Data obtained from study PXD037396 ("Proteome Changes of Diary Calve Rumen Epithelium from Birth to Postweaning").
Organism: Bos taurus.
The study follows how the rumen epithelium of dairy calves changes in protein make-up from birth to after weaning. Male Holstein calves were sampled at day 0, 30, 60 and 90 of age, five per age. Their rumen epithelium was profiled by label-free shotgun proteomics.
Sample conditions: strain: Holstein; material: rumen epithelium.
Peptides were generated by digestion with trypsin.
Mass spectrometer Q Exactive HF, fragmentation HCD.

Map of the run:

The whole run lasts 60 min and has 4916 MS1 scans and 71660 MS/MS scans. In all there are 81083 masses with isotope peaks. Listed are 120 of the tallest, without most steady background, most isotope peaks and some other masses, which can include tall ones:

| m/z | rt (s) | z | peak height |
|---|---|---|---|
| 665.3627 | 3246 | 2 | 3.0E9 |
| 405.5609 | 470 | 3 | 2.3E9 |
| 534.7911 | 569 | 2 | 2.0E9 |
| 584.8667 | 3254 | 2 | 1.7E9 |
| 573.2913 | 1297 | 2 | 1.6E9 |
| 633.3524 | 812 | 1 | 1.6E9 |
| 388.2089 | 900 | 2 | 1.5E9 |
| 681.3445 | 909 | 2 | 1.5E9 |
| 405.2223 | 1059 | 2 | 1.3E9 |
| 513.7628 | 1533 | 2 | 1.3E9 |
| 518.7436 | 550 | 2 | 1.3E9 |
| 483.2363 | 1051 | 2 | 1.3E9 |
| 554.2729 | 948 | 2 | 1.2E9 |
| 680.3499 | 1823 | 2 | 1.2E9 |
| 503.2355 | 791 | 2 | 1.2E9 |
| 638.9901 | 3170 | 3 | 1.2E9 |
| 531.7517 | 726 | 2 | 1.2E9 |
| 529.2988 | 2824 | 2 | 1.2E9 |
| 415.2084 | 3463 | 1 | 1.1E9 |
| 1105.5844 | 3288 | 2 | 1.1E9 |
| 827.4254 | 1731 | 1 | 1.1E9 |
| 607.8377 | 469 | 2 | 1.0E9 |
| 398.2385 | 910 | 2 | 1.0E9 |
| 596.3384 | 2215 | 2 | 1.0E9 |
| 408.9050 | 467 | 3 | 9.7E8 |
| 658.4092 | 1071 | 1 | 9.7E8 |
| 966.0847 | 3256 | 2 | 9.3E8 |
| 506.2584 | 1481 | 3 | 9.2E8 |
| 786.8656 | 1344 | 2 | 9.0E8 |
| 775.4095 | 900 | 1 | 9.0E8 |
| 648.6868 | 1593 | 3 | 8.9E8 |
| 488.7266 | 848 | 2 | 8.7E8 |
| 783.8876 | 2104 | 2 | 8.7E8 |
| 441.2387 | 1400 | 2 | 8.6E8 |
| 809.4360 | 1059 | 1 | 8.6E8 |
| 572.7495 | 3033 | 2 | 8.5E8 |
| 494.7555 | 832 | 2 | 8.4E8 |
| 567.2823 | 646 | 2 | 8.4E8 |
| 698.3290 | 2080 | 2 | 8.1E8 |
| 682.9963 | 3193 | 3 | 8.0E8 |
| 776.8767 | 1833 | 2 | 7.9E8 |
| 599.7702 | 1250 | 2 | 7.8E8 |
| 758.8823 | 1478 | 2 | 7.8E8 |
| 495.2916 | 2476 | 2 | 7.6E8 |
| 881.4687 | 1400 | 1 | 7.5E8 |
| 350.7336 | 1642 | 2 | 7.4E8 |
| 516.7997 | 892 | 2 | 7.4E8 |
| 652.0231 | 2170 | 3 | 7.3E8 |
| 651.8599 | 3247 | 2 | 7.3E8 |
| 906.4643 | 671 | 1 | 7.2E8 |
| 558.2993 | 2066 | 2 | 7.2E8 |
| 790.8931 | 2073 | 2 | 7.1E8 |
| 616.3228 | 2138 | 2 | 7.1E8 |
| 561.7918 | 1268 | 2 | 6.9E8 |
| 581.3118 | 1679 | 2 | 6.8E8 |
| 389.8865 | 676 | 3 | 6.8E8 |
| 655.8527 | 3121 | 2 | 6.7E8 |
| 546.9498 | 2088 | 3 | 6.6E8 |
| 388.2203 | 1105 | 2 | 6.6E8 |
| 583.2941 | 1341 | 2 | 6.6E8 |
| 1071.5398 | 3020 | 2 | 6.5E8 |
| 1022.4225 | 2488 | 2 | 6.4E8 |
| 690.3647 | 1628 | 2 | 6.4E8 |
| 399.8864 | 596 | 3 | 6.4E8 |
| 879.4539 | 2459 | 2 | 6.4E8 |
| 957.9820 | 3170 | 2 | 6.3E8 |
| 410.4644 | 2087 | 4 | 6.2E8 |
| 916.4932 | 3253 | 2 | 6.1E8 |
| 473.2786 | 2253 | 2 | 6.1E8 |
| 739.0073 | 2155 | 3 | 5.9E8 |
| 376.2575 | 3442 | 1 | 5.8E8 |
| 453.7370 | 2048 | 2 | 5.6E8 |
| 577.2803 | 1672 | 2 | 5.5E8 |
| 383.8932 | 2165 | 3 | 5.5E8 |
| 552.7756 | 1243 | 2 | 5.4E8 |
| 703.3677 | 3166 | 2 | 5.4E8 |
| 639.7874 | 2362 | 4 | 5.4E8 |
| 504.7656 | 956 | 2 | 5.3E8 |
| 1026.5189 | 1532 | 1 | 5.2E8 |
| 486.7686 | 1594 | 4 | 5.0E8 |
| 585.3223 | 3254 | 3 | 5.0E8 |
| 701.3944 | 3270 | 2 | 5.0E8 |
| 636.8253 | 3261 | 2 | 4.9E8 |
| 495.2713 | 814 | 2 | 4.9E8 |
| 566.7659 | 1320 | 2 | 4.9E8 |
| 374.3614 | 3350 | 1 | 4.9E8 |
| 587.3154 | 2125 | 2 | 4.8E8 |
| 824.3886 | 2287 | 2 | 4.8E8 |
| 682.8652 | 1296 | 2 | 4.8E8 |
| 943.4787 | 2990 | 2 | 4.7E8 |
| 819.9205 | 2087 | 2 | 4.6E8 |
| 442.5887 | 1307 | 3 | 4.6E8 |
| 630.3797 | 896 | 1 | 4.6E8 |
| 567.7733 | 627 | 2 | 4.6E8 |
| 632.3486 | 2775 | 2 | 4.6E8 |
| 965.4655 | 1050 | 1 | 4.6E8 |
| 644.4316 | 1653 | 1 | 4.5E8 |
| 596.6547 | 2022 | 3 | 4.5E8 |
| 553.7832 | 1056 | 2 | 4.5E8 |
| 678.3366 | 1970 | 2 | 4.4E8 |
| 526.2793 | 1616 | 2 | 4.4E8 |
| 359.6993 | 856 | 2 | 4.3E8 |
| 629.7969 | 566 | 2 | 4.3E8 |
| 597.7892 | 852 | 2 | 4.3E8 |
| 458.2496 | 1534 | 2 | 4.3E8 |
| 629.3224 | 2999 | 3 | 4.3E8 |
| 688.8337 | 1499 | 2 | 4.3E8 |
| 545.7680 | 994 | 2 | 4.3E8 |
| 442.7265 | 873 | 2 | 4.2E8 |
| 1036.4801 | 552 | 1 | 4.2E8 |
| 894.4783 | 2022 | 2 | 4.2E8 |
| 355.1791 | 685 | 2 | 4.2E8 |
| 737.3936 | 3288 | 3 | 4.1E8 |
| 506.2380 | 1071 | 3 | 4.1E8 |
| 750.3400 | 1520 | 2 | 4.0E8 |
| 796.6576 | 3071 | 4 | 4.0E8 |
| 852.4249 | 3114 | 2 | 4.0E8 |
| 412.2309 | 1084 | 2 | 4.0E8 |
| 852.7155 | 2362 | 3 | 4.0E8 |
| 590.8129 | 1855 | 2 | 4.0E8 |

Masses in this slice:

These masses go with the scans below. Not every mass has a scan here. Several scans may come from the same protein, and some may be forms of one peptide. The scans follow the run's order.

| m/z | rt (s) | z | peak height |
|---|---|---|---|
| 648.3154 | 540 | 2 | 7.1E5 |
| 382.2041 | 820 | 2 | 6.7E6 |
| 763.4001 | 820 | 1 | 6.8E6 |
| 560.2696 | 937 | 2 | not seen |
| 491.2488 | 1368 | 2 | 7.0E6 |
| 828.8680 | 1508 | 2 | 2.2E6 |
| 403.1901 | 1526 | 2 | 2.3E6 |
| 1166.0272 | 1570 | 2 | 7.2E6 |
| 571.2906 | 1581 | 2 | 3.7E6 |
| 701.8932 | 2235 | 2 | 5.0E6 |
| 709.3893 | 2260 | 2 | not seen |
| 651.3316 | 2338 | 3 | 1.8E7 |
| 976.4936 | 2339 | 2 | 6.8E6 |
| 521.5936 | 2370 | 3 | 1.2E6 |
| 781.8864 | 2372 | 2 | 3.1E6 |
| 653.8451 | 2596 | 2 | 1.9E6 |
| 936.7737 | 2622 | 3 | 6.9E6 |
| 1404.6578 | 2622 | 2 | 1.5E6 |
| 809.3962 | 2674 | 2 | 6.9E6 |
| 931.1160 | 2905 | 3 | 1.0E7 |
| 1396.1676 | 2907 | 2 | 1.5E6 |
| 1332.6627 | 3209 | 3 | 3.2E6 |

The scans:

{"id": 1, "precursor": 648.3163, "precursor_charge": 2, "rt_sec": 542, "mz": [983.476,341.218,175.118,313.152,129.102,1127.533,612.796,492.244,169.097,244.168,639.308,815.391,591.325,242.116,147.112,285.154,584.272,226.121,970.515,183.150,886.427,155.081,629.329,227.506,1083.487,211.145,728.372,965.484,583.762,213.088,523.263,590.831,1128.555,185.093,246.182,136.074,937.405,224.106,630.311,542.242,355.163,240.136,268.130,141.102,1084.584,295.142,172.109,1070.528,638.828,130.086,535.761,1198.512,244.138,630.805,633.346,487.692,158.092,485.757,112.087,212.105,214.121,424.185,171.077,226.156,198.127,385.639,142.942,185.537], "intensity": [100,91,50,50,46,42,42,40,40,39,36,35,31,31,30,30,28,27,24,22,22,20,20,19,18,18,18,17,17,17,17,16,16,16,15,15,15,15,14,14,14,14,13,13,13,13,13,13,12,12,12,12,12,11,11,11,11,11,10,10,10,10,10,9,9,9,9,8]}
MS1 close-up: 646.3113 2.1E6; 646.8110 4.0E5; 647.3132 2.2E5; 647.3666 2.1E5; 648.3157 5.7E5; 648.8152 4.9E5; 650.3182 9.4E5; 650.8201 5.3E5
Leading candidate: APGSPAGEGSGSPPK
Match confidence: 0.99
Other contenders: n/a
Ions assigned: 983.476 y11 | 341.218 y3 | 313.152 b4 | 129.102 y1-H2O | 1127.533 y13 | 612.796 y14^2 | 492.244 y11^2 | 169.097 b2 | 244.168 y2 | 639.308 precursor-H2O^2 | 815.391 y9 | 242.116 internal-PGS | 147.112 y1 | 285.154 a4 | 226.121 b3 | 886.427 y10 | 155.081 internal-PG | 629.329 y7 | 965.484 y11-H2O | 185.093 internal-SP | 937.405 b12-H2O | 355.163 internal-PAGE | 141.102 a2 | 295.142 b4-H2O | 1070.528 y12 | 130.086 y1-NH3 | 535.761 y12^2 | 226.156 y2-H2O | 198.127 a3

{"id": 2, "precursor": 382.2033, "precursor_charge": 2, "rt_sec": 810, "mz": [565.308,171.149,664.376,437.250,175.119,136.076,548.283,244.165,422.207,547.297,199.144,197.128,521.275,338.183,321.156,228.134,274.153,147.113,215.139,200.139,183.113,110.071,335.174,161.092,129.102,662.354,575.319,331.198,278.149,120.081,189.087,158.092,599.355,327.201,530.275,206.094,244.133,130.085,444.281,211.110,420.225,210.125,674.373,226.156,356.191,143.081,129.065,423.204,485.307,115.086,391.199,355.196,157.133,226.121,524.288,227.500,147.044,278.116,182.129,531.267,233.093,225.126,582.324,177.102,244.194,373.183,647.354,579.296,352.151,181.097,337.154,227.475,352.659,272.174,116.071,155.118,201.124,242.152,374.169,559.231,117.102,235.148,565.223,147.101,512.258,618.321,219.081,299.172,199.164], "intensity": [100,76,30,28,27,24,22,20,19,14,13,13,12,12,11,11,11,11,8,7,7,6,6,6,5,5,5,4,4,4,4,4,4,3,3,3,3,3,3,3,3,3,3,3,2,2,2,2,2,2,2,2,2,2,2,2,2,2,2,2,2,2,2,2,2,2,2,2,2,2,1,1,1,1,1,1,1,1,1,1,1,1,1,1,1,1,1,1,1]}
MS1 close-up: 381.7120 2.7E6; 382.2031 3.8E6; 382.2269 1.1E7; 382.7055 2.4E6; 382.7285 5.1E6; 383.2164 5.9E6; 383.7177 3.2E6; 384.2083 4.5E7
Leading candidate: TSMLSPK
Match confidence: 0.90
Other contenders: n/a
Ions assigned: 244.165 y2 | 147.113 y1 | 161.092 a2 | 129.102 y1-H2O | 662.354 y6 | 575.319 y5 | 331.198 y3 | 189.087 b2 | 130.085 y1-NH3 | 444.281 y4 | 226.156 y2-H2O

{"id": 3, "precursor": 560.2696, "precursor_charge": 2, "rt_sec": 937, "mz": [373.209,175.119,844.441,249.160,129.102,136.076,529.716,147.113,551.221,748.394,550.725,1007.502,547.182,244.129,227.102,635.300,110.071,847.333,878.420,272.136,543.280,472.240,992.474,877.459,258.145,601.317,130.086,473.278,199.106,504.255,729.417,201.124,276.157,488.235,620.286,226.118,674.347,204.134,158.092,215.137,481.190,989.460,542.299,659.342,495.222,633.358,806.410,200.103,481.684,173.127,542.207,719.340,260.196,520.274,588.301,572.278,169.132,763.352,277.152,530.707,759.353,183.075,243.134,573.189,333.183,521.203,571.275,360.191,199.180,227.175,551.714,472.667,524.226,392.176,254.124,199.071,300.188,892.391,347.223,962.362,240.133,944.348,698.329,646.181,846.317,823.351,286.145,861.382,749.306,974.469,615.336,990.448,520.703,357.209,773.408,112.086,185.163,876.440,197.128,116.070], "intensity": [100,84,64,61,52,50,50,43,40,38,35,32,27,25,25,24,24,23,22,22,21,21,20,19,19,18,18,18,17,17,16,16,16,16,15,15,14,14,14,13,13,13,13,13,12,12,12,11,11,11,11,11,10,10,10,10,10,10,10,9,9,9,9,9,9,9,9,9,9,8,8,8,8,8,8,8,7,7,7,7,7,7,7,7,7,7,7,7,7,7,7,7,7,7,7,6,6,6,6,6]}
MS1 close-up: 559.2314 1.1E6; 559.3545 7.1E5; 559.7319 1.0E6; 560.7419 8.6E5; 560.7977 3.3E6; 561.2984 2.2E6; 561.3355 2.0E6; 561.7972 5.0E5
Leading candidate: KDLDAEC[+57.0215]LR
Match confidence: 0.90
Other contenders: n/a
Ions assigned: 175.119 y1 | 244.129 b2 | 227.102 b2-NH3 | 543.280 b5 | 472.240 b4 | 226.118 b2-H2O | 158.092 y1-NH3 | 763.352 y6 | 357.209 b3 | 112.086 imm. R-NH3 | 876.440 y7
Likely co-fragmented peptide: LYDKIDPEK [z=2] - 147.113 y1 | 276.157 y2 | 277.152 b2 | 373.209 y3 | 488.235 y4 | 520.274 b4 | 601.317 y5 | 633.358 b5 | 729.417 y6 | 844.441 y7 | 1007.502 y8

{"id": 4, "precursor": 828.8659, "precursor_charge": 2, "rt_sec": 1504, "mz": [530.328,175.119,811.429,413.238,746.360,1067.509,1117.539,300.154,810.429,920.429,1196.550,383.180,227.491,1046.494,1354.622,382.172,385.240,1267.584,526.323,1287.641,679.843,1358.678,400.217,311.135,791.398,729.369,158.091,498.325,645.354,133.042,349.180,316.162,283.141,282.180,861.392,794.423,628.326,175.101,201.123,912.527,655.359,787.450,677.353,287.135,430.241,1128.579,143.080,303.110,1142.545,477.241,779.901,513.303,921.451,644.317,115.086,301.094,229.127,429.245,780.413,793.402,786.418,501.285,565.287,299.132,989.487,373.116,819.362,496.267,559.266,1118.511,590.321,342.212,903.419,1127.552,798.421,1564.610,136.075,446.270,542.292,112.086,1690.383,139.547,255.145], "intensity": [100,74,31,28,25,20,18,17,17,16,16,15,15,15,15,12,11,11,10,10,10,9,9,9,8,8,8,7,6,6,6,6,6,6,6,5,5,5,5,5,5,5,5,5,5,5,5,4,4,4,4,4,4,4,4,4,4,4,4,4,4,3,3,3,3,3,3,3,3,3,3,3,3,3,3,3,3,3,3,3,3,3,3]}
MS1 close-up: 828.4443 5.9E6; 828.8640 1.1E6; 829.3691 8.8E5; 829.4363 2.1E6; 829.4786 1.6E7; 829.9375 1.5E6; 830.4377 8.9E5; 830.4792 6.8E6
Leading candidate: AAC[+57.0215]SAEFENSLQSSR
Match confidence: 0.99
Other contenders: n/a
Ions assigned: 175.119 y1 | 1067.509 y9 | 920.429 y8 | 1196.550 y10 | 1354.622 y12 | 1267.584 y11 | 791.398 y7 | 158.091 y1-NH3 | 133.042 imm. C(cam) | 349.180 y3 | 677.353 y6 | 143.080 b2 | 303.110 b3 | 477.241 y4 | 115.086 a2 | 590.321 y5 | 903.419 y8-NH3 | 112.086 imm. R-NH3

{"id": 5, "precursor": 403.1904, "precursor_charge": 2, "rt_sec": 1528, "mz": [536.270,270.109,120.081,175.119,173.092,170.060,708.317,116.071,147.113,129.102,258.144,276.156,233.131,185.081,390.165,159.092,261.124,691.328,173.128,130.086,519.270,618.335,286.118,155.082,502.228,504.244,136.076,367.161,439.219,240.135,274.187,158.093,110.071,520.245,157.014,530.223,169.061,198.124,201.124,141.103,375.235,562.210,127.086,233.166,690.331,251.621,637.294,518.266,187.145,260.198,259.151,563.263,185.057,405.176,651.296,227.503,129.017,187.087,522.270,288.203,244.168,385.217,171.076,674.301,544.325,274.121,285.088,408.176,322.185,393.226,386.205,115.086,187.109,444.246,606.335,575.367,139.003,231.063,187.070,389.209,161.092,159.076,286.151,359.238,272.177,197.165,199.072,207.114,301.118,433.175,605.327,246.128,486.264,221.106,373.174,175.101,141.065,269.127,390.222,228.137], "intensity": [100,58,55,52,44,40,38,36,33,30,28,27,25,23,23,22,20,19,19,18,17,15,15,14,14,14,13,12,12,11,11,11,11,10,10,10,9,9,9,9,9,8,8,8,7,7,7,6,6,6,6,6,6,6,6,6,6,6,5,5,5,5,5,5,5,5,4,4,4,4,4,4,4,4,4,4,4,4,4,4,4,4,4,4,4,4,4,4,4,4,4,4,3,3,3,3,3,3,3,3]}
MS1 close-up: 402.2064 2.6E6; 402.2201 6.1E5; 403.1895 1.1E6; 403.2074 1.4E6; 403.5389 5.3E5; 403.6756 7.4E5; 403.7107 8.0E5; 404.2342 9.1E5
Leading candidate: PGDPYEK
Match confidence: 0.99
Other contenders: n/a
Ions assigned: 536.270 y4 | 270.109 b3 | 708.317 y6 | 147.113 y1 | 129.102 y1-H2O | 258.144 y2-H2O | 276.156 y2 | 390.165 internal-PYE | 130.086 y1-NH3 | 155.082 b2 | 502.228 a5 | 136.076 imm. Y | 367.161 b4 | 439.219 y3 | 530.223 b5 | 127.086 a2 | 518.266 y4-H2O | 651.296 y5 | 433.175 internal-GDPY

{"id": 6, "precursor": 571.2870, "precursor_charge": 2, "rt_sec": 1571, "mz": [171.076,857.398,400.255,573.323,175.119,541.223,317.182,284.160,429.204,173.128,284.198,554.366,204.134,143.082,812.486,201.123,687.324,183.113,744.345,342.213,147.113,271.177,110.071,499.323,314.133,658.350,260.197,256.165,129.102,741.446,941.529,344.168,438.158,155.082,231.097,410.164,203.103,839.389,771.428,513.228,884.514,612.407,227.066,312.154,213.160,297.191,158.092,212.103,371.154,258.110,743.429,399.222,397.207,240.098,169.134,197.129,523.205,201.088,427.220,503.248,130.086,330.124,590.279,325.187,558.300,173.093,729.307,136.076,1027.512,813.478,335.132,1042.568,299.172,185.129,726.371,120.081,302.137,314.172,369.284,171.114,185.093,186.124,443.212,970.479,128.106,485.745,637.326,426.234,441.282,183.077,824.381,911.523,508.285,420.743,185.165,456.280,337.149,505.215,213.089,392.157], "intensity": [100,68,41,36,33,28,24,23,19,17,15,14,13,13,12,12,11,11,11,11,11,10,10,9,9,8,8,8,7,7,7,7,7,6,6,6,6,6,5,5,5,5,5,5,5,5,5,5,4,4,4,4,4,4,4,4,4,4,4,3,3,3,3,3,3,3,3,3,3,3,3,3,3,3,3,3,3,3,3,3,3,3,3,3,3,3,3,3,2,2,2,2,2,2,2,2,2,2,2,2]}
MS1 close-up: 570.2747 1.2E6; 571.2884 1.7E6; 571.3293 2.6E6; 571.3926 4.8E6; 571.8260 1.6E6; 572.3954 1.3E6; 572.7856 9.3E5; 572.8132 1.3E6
Leading candidate: EDGPGIPTDIK
Match confidence: 0.90
Other contenders: n/a
Ions assigned: 573.323 y5 | 147.113 y1 | 260.197 y2 | 129.102 y1-H2O | 438.158 b5-H2O | 227.066 b2-H2O | 743.429 y7 | 130.086 y1-NH3 | 420.743 y8^2
Likely co-fragmented peptide: VTEAEIVPVGK [z=2] - 201.123 b2 | 204.134 y2 | 400.255 y4 | 499.323 y5 | 612.407 y6 | 741.446 y7 | 812.486 y8 | 941.529 y9

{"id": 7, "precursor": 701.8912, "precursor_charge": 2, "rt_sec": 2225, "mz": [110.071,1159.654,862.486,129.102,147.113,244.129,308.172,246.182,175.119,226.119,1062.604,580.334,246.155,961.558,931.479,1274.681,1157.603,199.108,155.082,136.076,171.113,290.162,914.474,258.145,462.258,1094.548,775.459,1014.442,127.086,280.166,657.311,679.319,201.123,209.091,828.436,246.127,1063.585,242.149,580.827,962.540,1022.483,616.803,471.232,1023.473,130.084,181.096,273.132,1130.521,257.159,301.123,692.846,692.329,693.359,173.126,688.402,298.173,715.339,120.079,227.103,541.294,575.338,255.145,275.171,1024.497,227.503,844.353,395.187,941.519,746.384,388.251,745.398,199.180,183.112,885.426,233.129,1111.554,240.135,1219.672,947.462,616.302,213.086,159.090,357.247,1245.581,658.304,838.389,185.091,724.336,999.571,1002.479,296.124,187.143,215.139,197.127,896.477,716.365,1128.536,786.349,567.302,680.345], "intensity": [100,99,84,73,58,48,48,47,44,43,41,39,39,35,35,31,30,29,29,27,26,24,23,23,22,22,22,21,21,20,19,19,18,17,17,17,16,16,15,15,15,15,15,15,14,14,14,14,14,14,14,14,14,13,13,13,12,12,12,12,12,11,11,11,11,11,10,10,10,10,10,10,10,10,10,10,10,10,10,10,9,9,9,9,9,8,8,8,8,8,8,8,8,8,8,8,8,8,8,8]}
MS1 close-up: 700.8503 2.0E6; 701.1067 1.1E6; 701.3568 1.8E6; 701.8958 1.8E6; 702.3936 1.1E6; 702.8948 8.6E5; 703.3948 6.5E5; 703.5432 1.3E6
Leading candidate: KDPTVSSLLTDVK
Match confidence: 0.99
Other contenders: n/a
Ions assigned: 1159.654 y11 | 862.486 y8 | 129.102 y1-H2O | 147.113 y1 | 244.129 b2 | 246.182 y2 | 226.119 b2-H2O | 1062.604 y10 | 580.334 y11^2 | 961.558 y9 | 1274.681 y12 | 1157.603 b11 | 462.258 y4 | 775.459 y7 | 828.436 b8 | 130.084 y1-NH3 | 227.103 b2-NH3 | 541.294 b5 | 575.338 y5 | 941.519 b9

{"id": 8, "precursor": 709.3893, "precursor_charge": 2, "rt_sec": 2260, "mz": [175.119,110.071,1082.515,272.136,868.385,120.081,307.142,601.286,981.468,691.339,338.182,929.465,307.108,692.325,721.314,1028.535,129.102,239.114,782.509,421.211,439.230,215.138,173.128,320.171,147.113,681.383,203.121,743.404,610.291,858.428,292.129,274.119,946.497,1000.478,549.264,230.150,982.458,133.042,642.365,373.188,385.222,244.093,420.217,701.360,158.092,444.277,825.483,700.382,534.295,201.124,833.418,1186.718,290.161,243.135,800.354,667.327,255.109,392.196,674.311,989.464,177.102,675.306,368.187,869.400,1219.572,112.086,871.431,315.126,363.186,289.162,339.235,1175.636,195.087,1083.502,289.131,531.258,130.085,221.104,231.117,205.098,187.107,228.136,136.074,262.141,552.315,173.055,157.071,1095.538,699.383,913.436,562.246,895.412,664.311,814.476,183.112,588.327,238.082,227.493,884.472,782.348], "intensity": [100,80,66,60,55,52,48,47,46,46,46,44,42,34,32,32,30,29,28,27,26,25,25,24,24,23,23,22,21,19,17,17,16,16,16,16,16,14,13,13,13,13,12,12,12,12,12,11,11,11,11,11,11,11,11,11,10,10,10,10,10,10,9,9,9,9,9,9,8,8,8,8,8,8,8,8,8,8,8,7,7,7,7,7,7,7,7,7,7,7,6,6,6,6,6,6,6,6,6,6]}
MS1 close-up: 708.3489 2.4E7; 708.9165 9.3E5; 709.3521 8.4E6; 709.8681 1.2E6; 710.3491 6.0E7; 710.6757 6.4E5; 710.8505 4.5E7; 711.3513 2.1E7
Leading candidate: EITKLEEVLTDK
Match confidence: 0.90
Other contenders: n/a
Ions assigned: 929.465 y8-NH3 | 129.102 y1-H2O | 215.138 a2 | 147.113 y1 | 946.497 y8 | 700.382 precursor-H2O^2 | 833.418 y7 | 243.135 b2 | 363.186 y3 | 1175.636 y10 | 130.085 y1-NH3 | 262.141 y2 | 588.327 y10^2
Likely co-fragmented peptide: GFSVVADTPELQR [z=2] - 175.119 y1 | 205.098 b2 | 292.129 b3 | 743.404 y6 | 858.428 y7 | 1028.535 y9

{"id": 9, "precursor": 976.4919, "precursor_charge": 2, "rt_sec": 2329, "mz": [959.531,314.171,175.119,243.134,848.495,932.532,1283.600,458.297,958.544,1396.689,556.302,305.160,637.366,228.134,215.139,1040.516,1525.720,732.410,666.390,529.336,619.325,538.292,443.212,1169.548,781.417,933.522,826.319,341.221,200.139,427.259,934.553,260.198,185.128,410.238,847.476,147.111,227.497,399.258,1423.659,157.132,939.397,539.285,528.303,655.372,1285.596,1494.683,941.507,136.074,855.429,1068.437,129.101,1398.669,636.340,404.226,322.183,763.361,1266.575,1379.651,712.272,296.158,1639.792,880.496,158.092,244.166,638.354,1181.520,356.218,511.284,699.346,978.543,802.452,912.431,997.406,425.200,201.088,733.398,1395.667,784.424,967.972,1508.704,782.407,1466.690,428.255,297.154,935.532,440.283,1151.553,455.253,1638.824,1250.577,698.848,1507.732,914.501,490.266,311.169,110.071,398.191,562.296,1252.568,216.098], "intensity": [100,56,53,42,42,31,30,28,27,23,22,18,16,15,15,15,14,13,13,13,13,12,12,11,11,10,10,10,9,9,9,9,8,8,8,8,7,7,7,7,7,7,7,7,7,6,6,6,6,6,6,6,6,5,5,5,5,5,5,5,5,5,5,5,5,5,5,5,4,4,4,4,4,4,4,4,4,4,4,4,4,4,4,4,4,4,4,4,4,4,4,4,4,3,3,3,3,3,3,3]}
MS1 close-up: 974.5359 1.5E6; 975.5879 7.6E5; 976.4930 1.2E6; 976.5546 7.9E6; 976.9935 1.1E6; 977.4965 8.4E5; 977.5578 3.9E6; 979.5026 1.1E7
Leading candidate: LEALELNEC[+57.0215]VDHAPTLK
Match confidence: 0.99
Other contenders: n/a
Ions assigned: 314.171 b3 | 243.134 b2 | 1283.600 y11 | 458.297 y4 | 1396.689 y12 | 556.302 b5 | 215.139 a2 | 1040.516 y9 | 1525.720 y13 | 666.390 y6 | 529.336 y5 | 538.292 b5-H2O | 443.212 internal-EALE | 1169.548 y10 | 781.417 y7 | 427.259 b4 | 260.198 y2 | 147.111 y1 | 399.258 a4 | 1423.659 b12 | 528.303 a5 | 1494.683 b13 | 855.429 y15^2 | 129.101 y1-H2O | 763.361 y13^2 | 1266.575 y11-NH3 | 1379.651 y12-NH3 | 296.158 b3-H2O | 880.496 y8 | 356.218 internal-LEL | 699.346 y12^2 iso1 | 967.972 precursor-NH3^2 | 1508.704 y13-NH3 | 1466.690 a13 | 440.283 y4-H2O | 1151.553 y10-H2O | 1638.824 y14 | 698.848 y12^2 | 1507.732 y13-H2O | 110.071 imm. H

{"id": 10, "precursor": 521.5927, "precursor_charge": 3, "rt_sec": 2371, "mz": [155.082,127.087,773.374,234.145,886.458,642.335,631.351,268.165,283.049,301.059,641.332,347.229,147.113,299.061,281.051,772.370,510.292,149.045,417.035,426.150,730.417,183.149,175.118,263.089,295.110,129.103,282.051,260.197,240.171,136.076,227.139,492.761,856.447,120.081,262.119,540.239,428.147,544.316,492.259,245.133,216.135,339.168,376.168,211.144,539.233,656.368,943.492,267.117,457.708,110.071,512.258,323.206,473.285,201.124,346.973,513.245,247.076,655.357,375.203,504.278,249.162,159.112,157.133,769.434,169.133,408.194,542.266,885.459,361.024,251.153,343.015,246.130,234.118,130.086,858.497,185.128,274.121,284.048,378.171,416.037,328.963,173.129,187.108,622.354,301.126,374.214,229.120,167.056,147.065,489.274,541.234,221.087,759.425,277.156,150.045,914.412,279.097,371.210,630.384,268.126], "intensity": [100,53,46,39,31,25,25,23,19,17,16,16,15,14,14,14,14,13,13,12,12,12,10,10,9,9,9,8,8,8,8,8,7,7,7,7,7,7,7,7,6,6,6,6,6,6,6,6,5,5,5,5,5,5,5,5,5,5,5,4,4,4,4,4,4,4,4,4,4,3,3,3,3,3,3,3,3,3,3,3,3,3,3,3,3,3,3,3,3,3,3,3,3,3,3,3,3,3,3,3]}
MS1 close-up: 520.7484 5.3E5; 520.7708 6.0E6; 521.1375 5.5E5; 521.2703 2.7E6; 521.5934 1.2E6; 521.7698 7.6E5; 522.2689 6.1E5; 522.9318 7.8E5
Leading candidate: MDMPSATVVSAVQAR
Match confidence: 0.90
Other contenders: n/a
Ions assigned: 631.351 y6 | 730.417 y7 | 175.118 y1 | 544.316 y5 | 473.285 y4 | 247.076 b2 | 374.214 y3 | 914.412 b9-H2O
Likely co-fragmented peptide: GPLMMYISK [z=2] - 147.113 y1 | 155.082 b2 | 234.145 y2 | 268.165 b3 | 347.229 y3 | 510.292 y4 | 641.332 y5 | 772.370 y6 | 885.459 y7

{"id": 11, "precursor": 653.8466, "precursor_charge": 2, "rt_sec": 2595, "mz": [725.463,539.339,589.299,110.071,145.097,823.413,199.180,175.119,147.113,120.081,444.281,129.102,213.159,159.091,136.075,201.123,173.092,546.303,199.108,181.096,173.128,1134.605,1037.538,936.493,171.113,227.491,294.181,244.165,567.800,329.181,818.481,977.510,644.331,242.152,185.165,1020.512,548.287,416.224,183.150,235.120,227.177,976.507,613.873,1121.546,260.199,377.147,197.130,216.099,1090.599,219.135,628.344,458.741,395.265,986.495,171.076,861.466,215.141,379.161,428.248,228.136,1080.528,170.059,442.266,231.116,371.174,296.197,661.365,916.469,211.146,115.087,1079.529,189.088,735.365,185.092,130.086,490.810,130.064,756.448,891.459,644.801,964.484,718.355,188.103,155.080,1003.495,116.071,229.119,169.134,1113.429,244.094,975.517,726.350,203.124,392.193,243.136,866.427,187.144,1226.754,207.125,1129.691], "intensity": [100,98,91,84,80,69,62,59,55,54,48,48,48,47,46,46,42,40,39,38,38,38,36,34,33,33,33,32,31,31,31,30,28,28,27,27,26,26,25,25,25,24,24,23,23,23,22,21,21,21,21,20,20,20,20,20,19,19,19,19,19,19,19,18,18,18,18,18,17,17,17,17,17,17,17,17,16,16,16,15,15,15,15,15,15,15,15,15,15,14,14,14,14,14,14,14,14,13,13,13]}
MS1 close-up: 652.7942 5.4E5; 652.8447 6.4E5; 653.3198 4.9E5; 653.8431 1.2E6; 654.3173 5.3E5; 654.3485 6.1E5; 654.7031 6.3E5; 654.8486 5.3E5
Leading candidate: TAPTLPHPLC[+57.0215]SL
Match confidence: 0.99
Other contenders: n/a
Ions assigned: 589.299 y5 | 110.071 imm. H | 145.097 a2 | 823.413 y7 | 201.123 y2-H2O | 173.092 b2 | 546.303 internal-PTLPH | 1134.605 y10 | 1037.538 y9 | 936.493 y8 | 567.800 y10^2 | 242.152 a3 | 219.135 y2 | 379.161 y3 | 371.174 internal-PLC[+57.0215] | 155.080 b2-H2O | 726.350 y6

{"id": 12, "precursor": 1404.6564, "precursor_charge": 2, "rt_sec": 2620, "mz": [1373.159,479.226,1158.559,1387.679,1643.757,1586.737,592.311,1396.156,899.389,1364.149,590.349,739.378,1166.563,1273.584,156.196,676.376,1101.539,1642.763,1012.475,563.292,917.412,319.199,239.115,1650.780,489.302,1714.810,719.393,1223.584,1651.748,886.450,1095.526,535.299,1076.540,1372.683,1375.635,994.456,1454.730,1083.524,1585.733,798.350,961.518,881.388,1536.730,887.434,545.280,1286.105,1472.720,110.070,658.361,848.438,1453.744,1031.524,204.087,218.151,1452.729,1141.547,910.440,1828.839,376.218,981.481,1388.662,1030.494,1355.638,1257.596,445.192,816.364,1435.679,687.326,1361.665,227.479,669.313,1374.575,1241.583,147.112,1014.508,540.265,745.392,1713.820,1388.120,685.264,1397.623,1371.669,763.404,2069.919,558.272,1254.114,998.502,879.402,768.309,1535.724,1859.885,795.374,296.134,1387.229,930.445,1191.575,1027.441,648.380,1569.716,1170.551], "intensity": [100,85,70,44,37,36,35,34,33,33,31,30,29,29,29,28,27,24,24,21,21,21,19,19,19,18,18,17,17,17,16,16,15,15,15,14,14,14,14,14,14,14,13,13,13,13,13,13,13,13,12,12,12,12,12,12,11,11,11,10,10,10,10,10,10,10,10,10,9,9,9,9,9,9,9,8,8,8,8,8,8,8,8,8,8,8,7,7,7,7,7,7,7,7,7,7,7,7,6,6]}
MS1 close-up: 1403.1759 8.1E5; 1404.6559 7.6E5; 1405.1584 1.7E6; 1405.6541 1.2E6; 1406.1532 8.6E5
Leading candidate: HTGPGILSM[+15.9949]ANAGPNTN[+0.9840]GSQFFIC[+57.0215]TAK
Match confidence: 0.98
Other contenders: n/a
Ions assigned: 479.226 y4 | 1158.559 y10 | 1643.757 y15 iso1 | 592.311 y5 | 1396.156 precursor-NH3^2 | 739.378 y6 | 1166.563 b12 | 1273.584 y11 | 676.376 b7 | 1101.539 y9 | 1642.763 y15 | 563.292 b6 | 319.199 y3 | 239.115 b2 | 1223.584 b13 | 886.450 y7 | 1095.526 b11 | 535.299 a6 | 1083.524 y9-H2O | 1585.733 y14 | 545.280 b6-H2O | 110.070 imm. H | 658.361 b7-H2O | 1031.524 b11-CH4SO | 218.151 y2 | 1141.547 y10-NH3 | 910.440 b9 | 981.481 b10 | 147.112 y1 | 1014.508 y8 | 745.392 b8-H2O | 763.404 b8 | 2069.919 b21 | 1535.724 b16 | 296.134 b3 | 648.380 a7

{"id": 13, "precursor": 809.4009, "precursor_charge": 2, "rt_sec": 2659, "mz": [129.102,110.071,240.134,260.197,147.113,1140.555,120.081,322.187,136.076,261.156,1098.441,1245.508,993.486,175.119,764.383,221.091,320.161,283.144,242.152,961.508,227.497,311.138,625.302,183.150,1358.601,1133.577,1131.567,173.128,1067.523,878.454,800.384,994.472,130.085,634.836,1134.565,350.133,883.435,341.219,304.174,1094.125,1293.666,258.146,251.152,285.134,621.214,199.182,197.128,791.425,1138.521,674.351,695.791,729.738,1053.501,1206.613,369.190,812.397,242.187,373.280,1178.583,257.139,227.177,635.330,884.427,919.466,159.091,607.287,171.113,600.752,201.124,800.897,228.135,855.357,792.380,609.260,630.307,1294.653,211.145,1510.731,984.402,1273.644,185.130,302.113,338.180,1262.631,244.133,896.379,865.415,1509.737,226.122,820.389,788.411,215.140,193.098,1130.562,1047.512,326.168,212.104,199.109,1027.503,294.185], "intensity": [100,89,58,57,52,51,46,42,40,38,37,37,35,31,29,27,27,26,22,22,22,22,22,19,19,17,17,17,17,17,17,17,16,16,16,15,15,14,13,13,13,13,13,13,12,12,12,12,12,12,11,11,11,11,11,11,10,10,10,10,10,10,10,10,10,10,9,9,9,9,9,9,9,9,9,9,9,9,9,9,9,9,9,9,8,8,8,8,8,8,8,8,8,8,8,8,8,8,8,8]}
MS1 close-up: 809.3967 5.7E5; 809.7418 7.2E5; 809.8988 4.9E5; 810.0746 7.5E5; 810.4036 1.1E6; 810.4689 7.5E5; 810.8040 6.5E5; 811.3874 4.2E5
Leading candidate: YGEKFDDENFILK
Match confidence: 0.90
Other contenders: n/a
Ions assigned: 129.102 y1-H2O | 260.197 y2 | 147.113 y1 | 1140.555 y9 | 120.081 imm. F | 136.076 imm. Y | 1098.441 b9 | 1245.508 b10 | 993.486 y8 | 221.091 b2 | 625.302 b5 | 1358.601 b11 | 878.454 y7 | 800.384 precursor-H2O^2 | 130.085 y1-NH3 | 634.836 y10^2 | 350.133 b3 | 242.187 y2-H2O | 373.280 y3 | 607.287 b5-H2O | 855.357 b7 | 984.402 b8 | 193.098 a2

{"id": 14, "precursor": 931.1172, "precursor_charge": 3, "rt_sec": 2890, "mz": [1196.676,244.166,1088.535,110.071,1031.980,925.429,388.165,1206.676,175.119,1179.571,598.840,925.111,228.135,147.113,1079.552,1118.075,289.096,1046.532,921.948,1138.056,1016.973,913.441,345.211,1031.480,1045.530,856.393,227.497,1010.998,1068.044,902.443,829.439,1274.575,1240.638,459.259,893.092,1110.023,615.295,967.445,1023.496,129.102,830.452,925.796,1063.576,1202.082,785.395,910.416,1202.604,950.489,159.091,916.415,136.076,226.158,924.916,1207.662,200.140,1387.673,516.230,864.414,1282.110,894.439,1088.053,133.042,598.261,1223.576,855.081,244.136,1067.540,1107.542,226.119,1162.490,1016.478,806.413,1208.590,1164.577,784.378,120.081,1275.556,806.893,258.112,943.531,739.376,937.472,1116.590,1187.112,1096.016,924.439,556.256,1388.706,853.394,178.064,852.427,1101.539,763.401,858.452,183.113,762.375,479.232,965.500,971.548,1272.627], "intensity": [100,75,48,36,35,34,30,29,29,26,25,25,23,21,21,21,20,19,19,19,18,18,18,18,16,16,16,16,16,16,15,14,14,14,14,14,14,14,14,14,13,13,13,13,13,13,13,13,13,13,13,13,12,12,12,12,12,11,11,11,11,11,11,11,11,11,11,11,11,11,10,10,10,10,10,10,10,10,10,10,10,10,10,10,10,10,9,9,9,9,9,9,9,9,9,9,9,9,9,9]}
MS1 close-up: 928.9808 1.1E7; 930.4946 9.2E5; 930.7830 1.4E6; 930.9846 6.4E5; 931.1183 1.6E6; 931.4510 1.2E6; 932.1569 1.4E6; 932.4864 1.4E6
Compared with scan 12, the neutral mass is about 16.97 Da lighter. Recurring here: scan 12's b8, y1, y4, y6 and y9.
Leading candidate: HTGPGILSMANAGPNTNGSQFFIC[+57.0215]TAK
Match confidence: 0.90
Other contenders: n/a
Ions assigned: 110.071 imm. H | 925.429 precursor-NH3^3 | 925.111 precursor-H2O^3 | 147.113 y1 | 129.102 y1-H2O | 200.140 y2-H2O | 894.439 b9 | 133.042 imm. C(cam) | 784.378 y14-NH3^2 | 120.081 imm. F | 739.376 y6 | 1101.539 y9 | 763.401 b8 | 479.232 y4 | 965.500 b10 | 1272.627 y11

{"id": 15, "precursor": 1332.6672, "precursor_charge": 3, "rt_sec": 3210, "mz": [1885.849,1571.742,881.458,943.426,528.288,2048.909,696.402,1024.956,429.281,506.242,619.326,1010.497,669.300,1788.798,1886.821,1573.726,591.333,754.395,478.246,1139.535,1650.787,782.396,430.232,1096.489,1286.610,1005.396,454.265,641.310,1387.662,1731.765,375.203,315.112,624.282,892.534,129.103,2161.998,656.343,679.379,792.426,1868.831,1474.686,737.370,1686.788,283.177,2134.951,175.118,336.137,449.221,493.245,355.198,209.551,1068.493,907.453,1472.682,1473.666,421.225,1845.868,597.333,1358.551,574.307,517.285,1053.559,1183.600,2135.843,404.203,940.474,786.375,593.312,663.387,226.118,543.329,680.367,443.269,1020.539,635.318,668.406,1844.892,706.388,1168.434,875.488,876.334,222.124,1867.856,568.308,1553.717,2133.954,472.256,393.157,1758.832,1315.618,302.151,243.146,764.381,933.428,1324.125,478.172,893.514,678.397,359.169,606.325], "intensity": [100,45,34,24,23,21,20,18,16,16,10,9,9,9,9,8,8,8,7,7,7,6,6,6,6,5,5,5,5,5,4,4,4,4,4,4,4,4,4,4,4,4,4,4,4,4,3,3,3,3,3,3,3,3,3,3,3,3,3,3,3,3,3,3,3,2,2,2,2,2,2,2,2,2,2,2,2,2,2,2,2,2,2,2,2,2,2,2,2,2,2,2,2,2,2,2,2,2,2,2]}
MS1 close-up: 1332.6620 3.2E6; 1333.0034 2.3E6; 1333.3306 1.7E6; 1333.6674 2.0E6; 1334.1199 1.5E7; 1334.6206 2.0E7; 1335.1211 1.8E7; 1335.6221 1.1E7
Leading candidate: KNPSGLVPVLETSQGQLIC[+57.0215]ESAITC[+57.0215]EYLDEAYPGKK with an M+1 precursor
Match confidence: 0.45
Other contenders: KNPSGLVPVLETSQGQ[+0.9840]LIC[+57.0215]ESAITC[+57.0215]EYLDEAYPGKK - 0.25; KNPSGLVPVLETSQ[+0.9840]GQLIC[+57.0215]ESAITC[+57.0215]EYLDEAYPGKK - 0.20
The extra dalton could be deamidation or an isotope peak.
Ions assigned for the first candidate: 696.402 b7 | 429.281 y4 | 1573.726 y13 | 754.395 b15^2 | 892.534 b9 | 129.103 y1-H2O | 679.379 b7-NH3 | 792.426 y7 | 1686.788 y14 | 2134.951 y18 iso1 | 907.453 y8 | 1472.682 y12 | 597.333 b6 | 1183.600 y10 | 663.387 y6 | 226.118 b2-NH3 | 1020.539 y9 | 668.406 a7 | 1844.892 y16 | 875.488 b9-NH3 | 2133.954 y18 | 243.146 b2 | 678.397 b7-H2O

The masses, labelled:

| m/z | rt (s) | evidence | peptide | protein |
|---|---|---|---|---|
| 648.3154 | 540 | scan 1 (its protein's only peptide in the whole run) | APGSPAGEGSGSPPK | ADD1 (rests on one peptide) |
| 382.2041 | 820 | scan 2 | TSMLSPK | VPS35 |
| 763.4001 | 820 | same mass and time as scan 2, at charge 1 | TSMLSPK | VPS35 |
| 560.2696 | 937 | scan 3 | KDLDAEC[+57.0215]LR | KRT80 (or a close relative) |
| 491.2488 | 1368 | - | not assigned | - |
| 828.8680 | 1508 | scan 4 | AAC[+57.0215]SAEFENSLQSSR | KRT80 (or a close relative) |
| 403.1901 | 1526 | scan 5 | PGDPYEK | Glutathione-dependent dehydroascorbate reductase (E1BJ08) |
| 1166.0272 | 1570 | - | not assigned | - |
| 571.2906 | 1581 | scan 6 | EDGPGIPTDIK | VPS35 |
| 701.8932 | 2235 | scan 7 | KDPTVSSLLTDVK | Glutathione-dependent dehydroascorbate reductase (E1BJ08) |
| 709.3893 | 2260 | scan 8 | EITKLEEVLTDK | Glutathione-dependent dehydroascorbate reductase (E1BJ08) |
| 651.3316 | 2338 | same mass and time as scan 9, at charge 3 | LEALELNEC[+57.0215]VDHAPTLK | Glutathione-dependent dehydroascorbate reductase (E1BJ08) |
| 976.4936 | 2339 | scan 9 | LEALELNEC[+57.0215]VDHAPTLK | Glutathione-dependent dehydroascorbate reductase (E1BJ08) |
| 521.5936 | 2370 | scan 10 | MDMPSATVVSAVQAR | KRT80 (or a close relative) |
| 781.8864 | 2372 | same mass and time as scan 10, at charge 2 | MDMPSATVVSAVQAR | KRT80 (or a close relative) |
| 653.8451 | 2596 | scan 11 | TAPTLPHPLC[+57.0215]SL | KRT80 (or a close relative) |
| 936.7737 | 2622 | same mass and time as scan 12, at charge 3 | HTGPGILSM[+15.9949]ANAGPNTN[+0.9840]GSQFFIC[+57.0215]TAK | PPIA |
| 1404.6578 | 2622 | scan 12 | HTGPGILSM[+15.9949]ANAGPNTN[+0.9840]GSQFFIC[+57.0215]TAK | PPIA |
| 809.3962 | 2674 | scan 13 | YGEKFDDENFILK | PPIA |
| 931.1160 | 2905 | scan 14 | HTGPGILSMANAGPNTNGSQFFIC[+57.0215]TAK | PPIA |
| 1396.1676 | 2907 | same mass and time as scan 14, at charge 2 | HTGPGILSMANAGPNTNGSQFFIC[+57.0215]TAK | PPIA |
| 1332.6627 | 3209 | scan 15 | KNPSGLVPVLETSQGQLIC[+57.0215]ESAITC[+57.0215]EYLDEAYPGKK with an M+1 precursor (uncertain) | Glutathione-dependent dehydroascorbate reductase (E1BJ08) |

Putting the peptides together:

- Scans 2 and 6: 2 peptides of Vacuolar protein sorting-associated protein 35 (VPS35, Q2HJG5). These scans cover residues 55-61 and 313-323 of its 796 residues.
- Scans 3, 4, 10 and 11: 4 peptides of Keratin, type II cytoskeletal 80 (KRT80, A0JND2). These scans cover residues 190-198, 282-296, 394-408 and 411-422 of its 422 residues.
- Scans 5, 7, 8, 9 and 15: 5 peptides of Glutathione-dependent dehydroascorbate reductase (LOC785216, E1BJ08). These scans cover residues 207-213, 397-432, 480-491, 515-531 and 539-551 of its 572 residues.
- Scans 12, 13 and 14: 2 peptides of Peptidyl-prolyl cis-trans isomerase A (PPIA, P62935). These scans cover residues 79-118 of its 164 residues.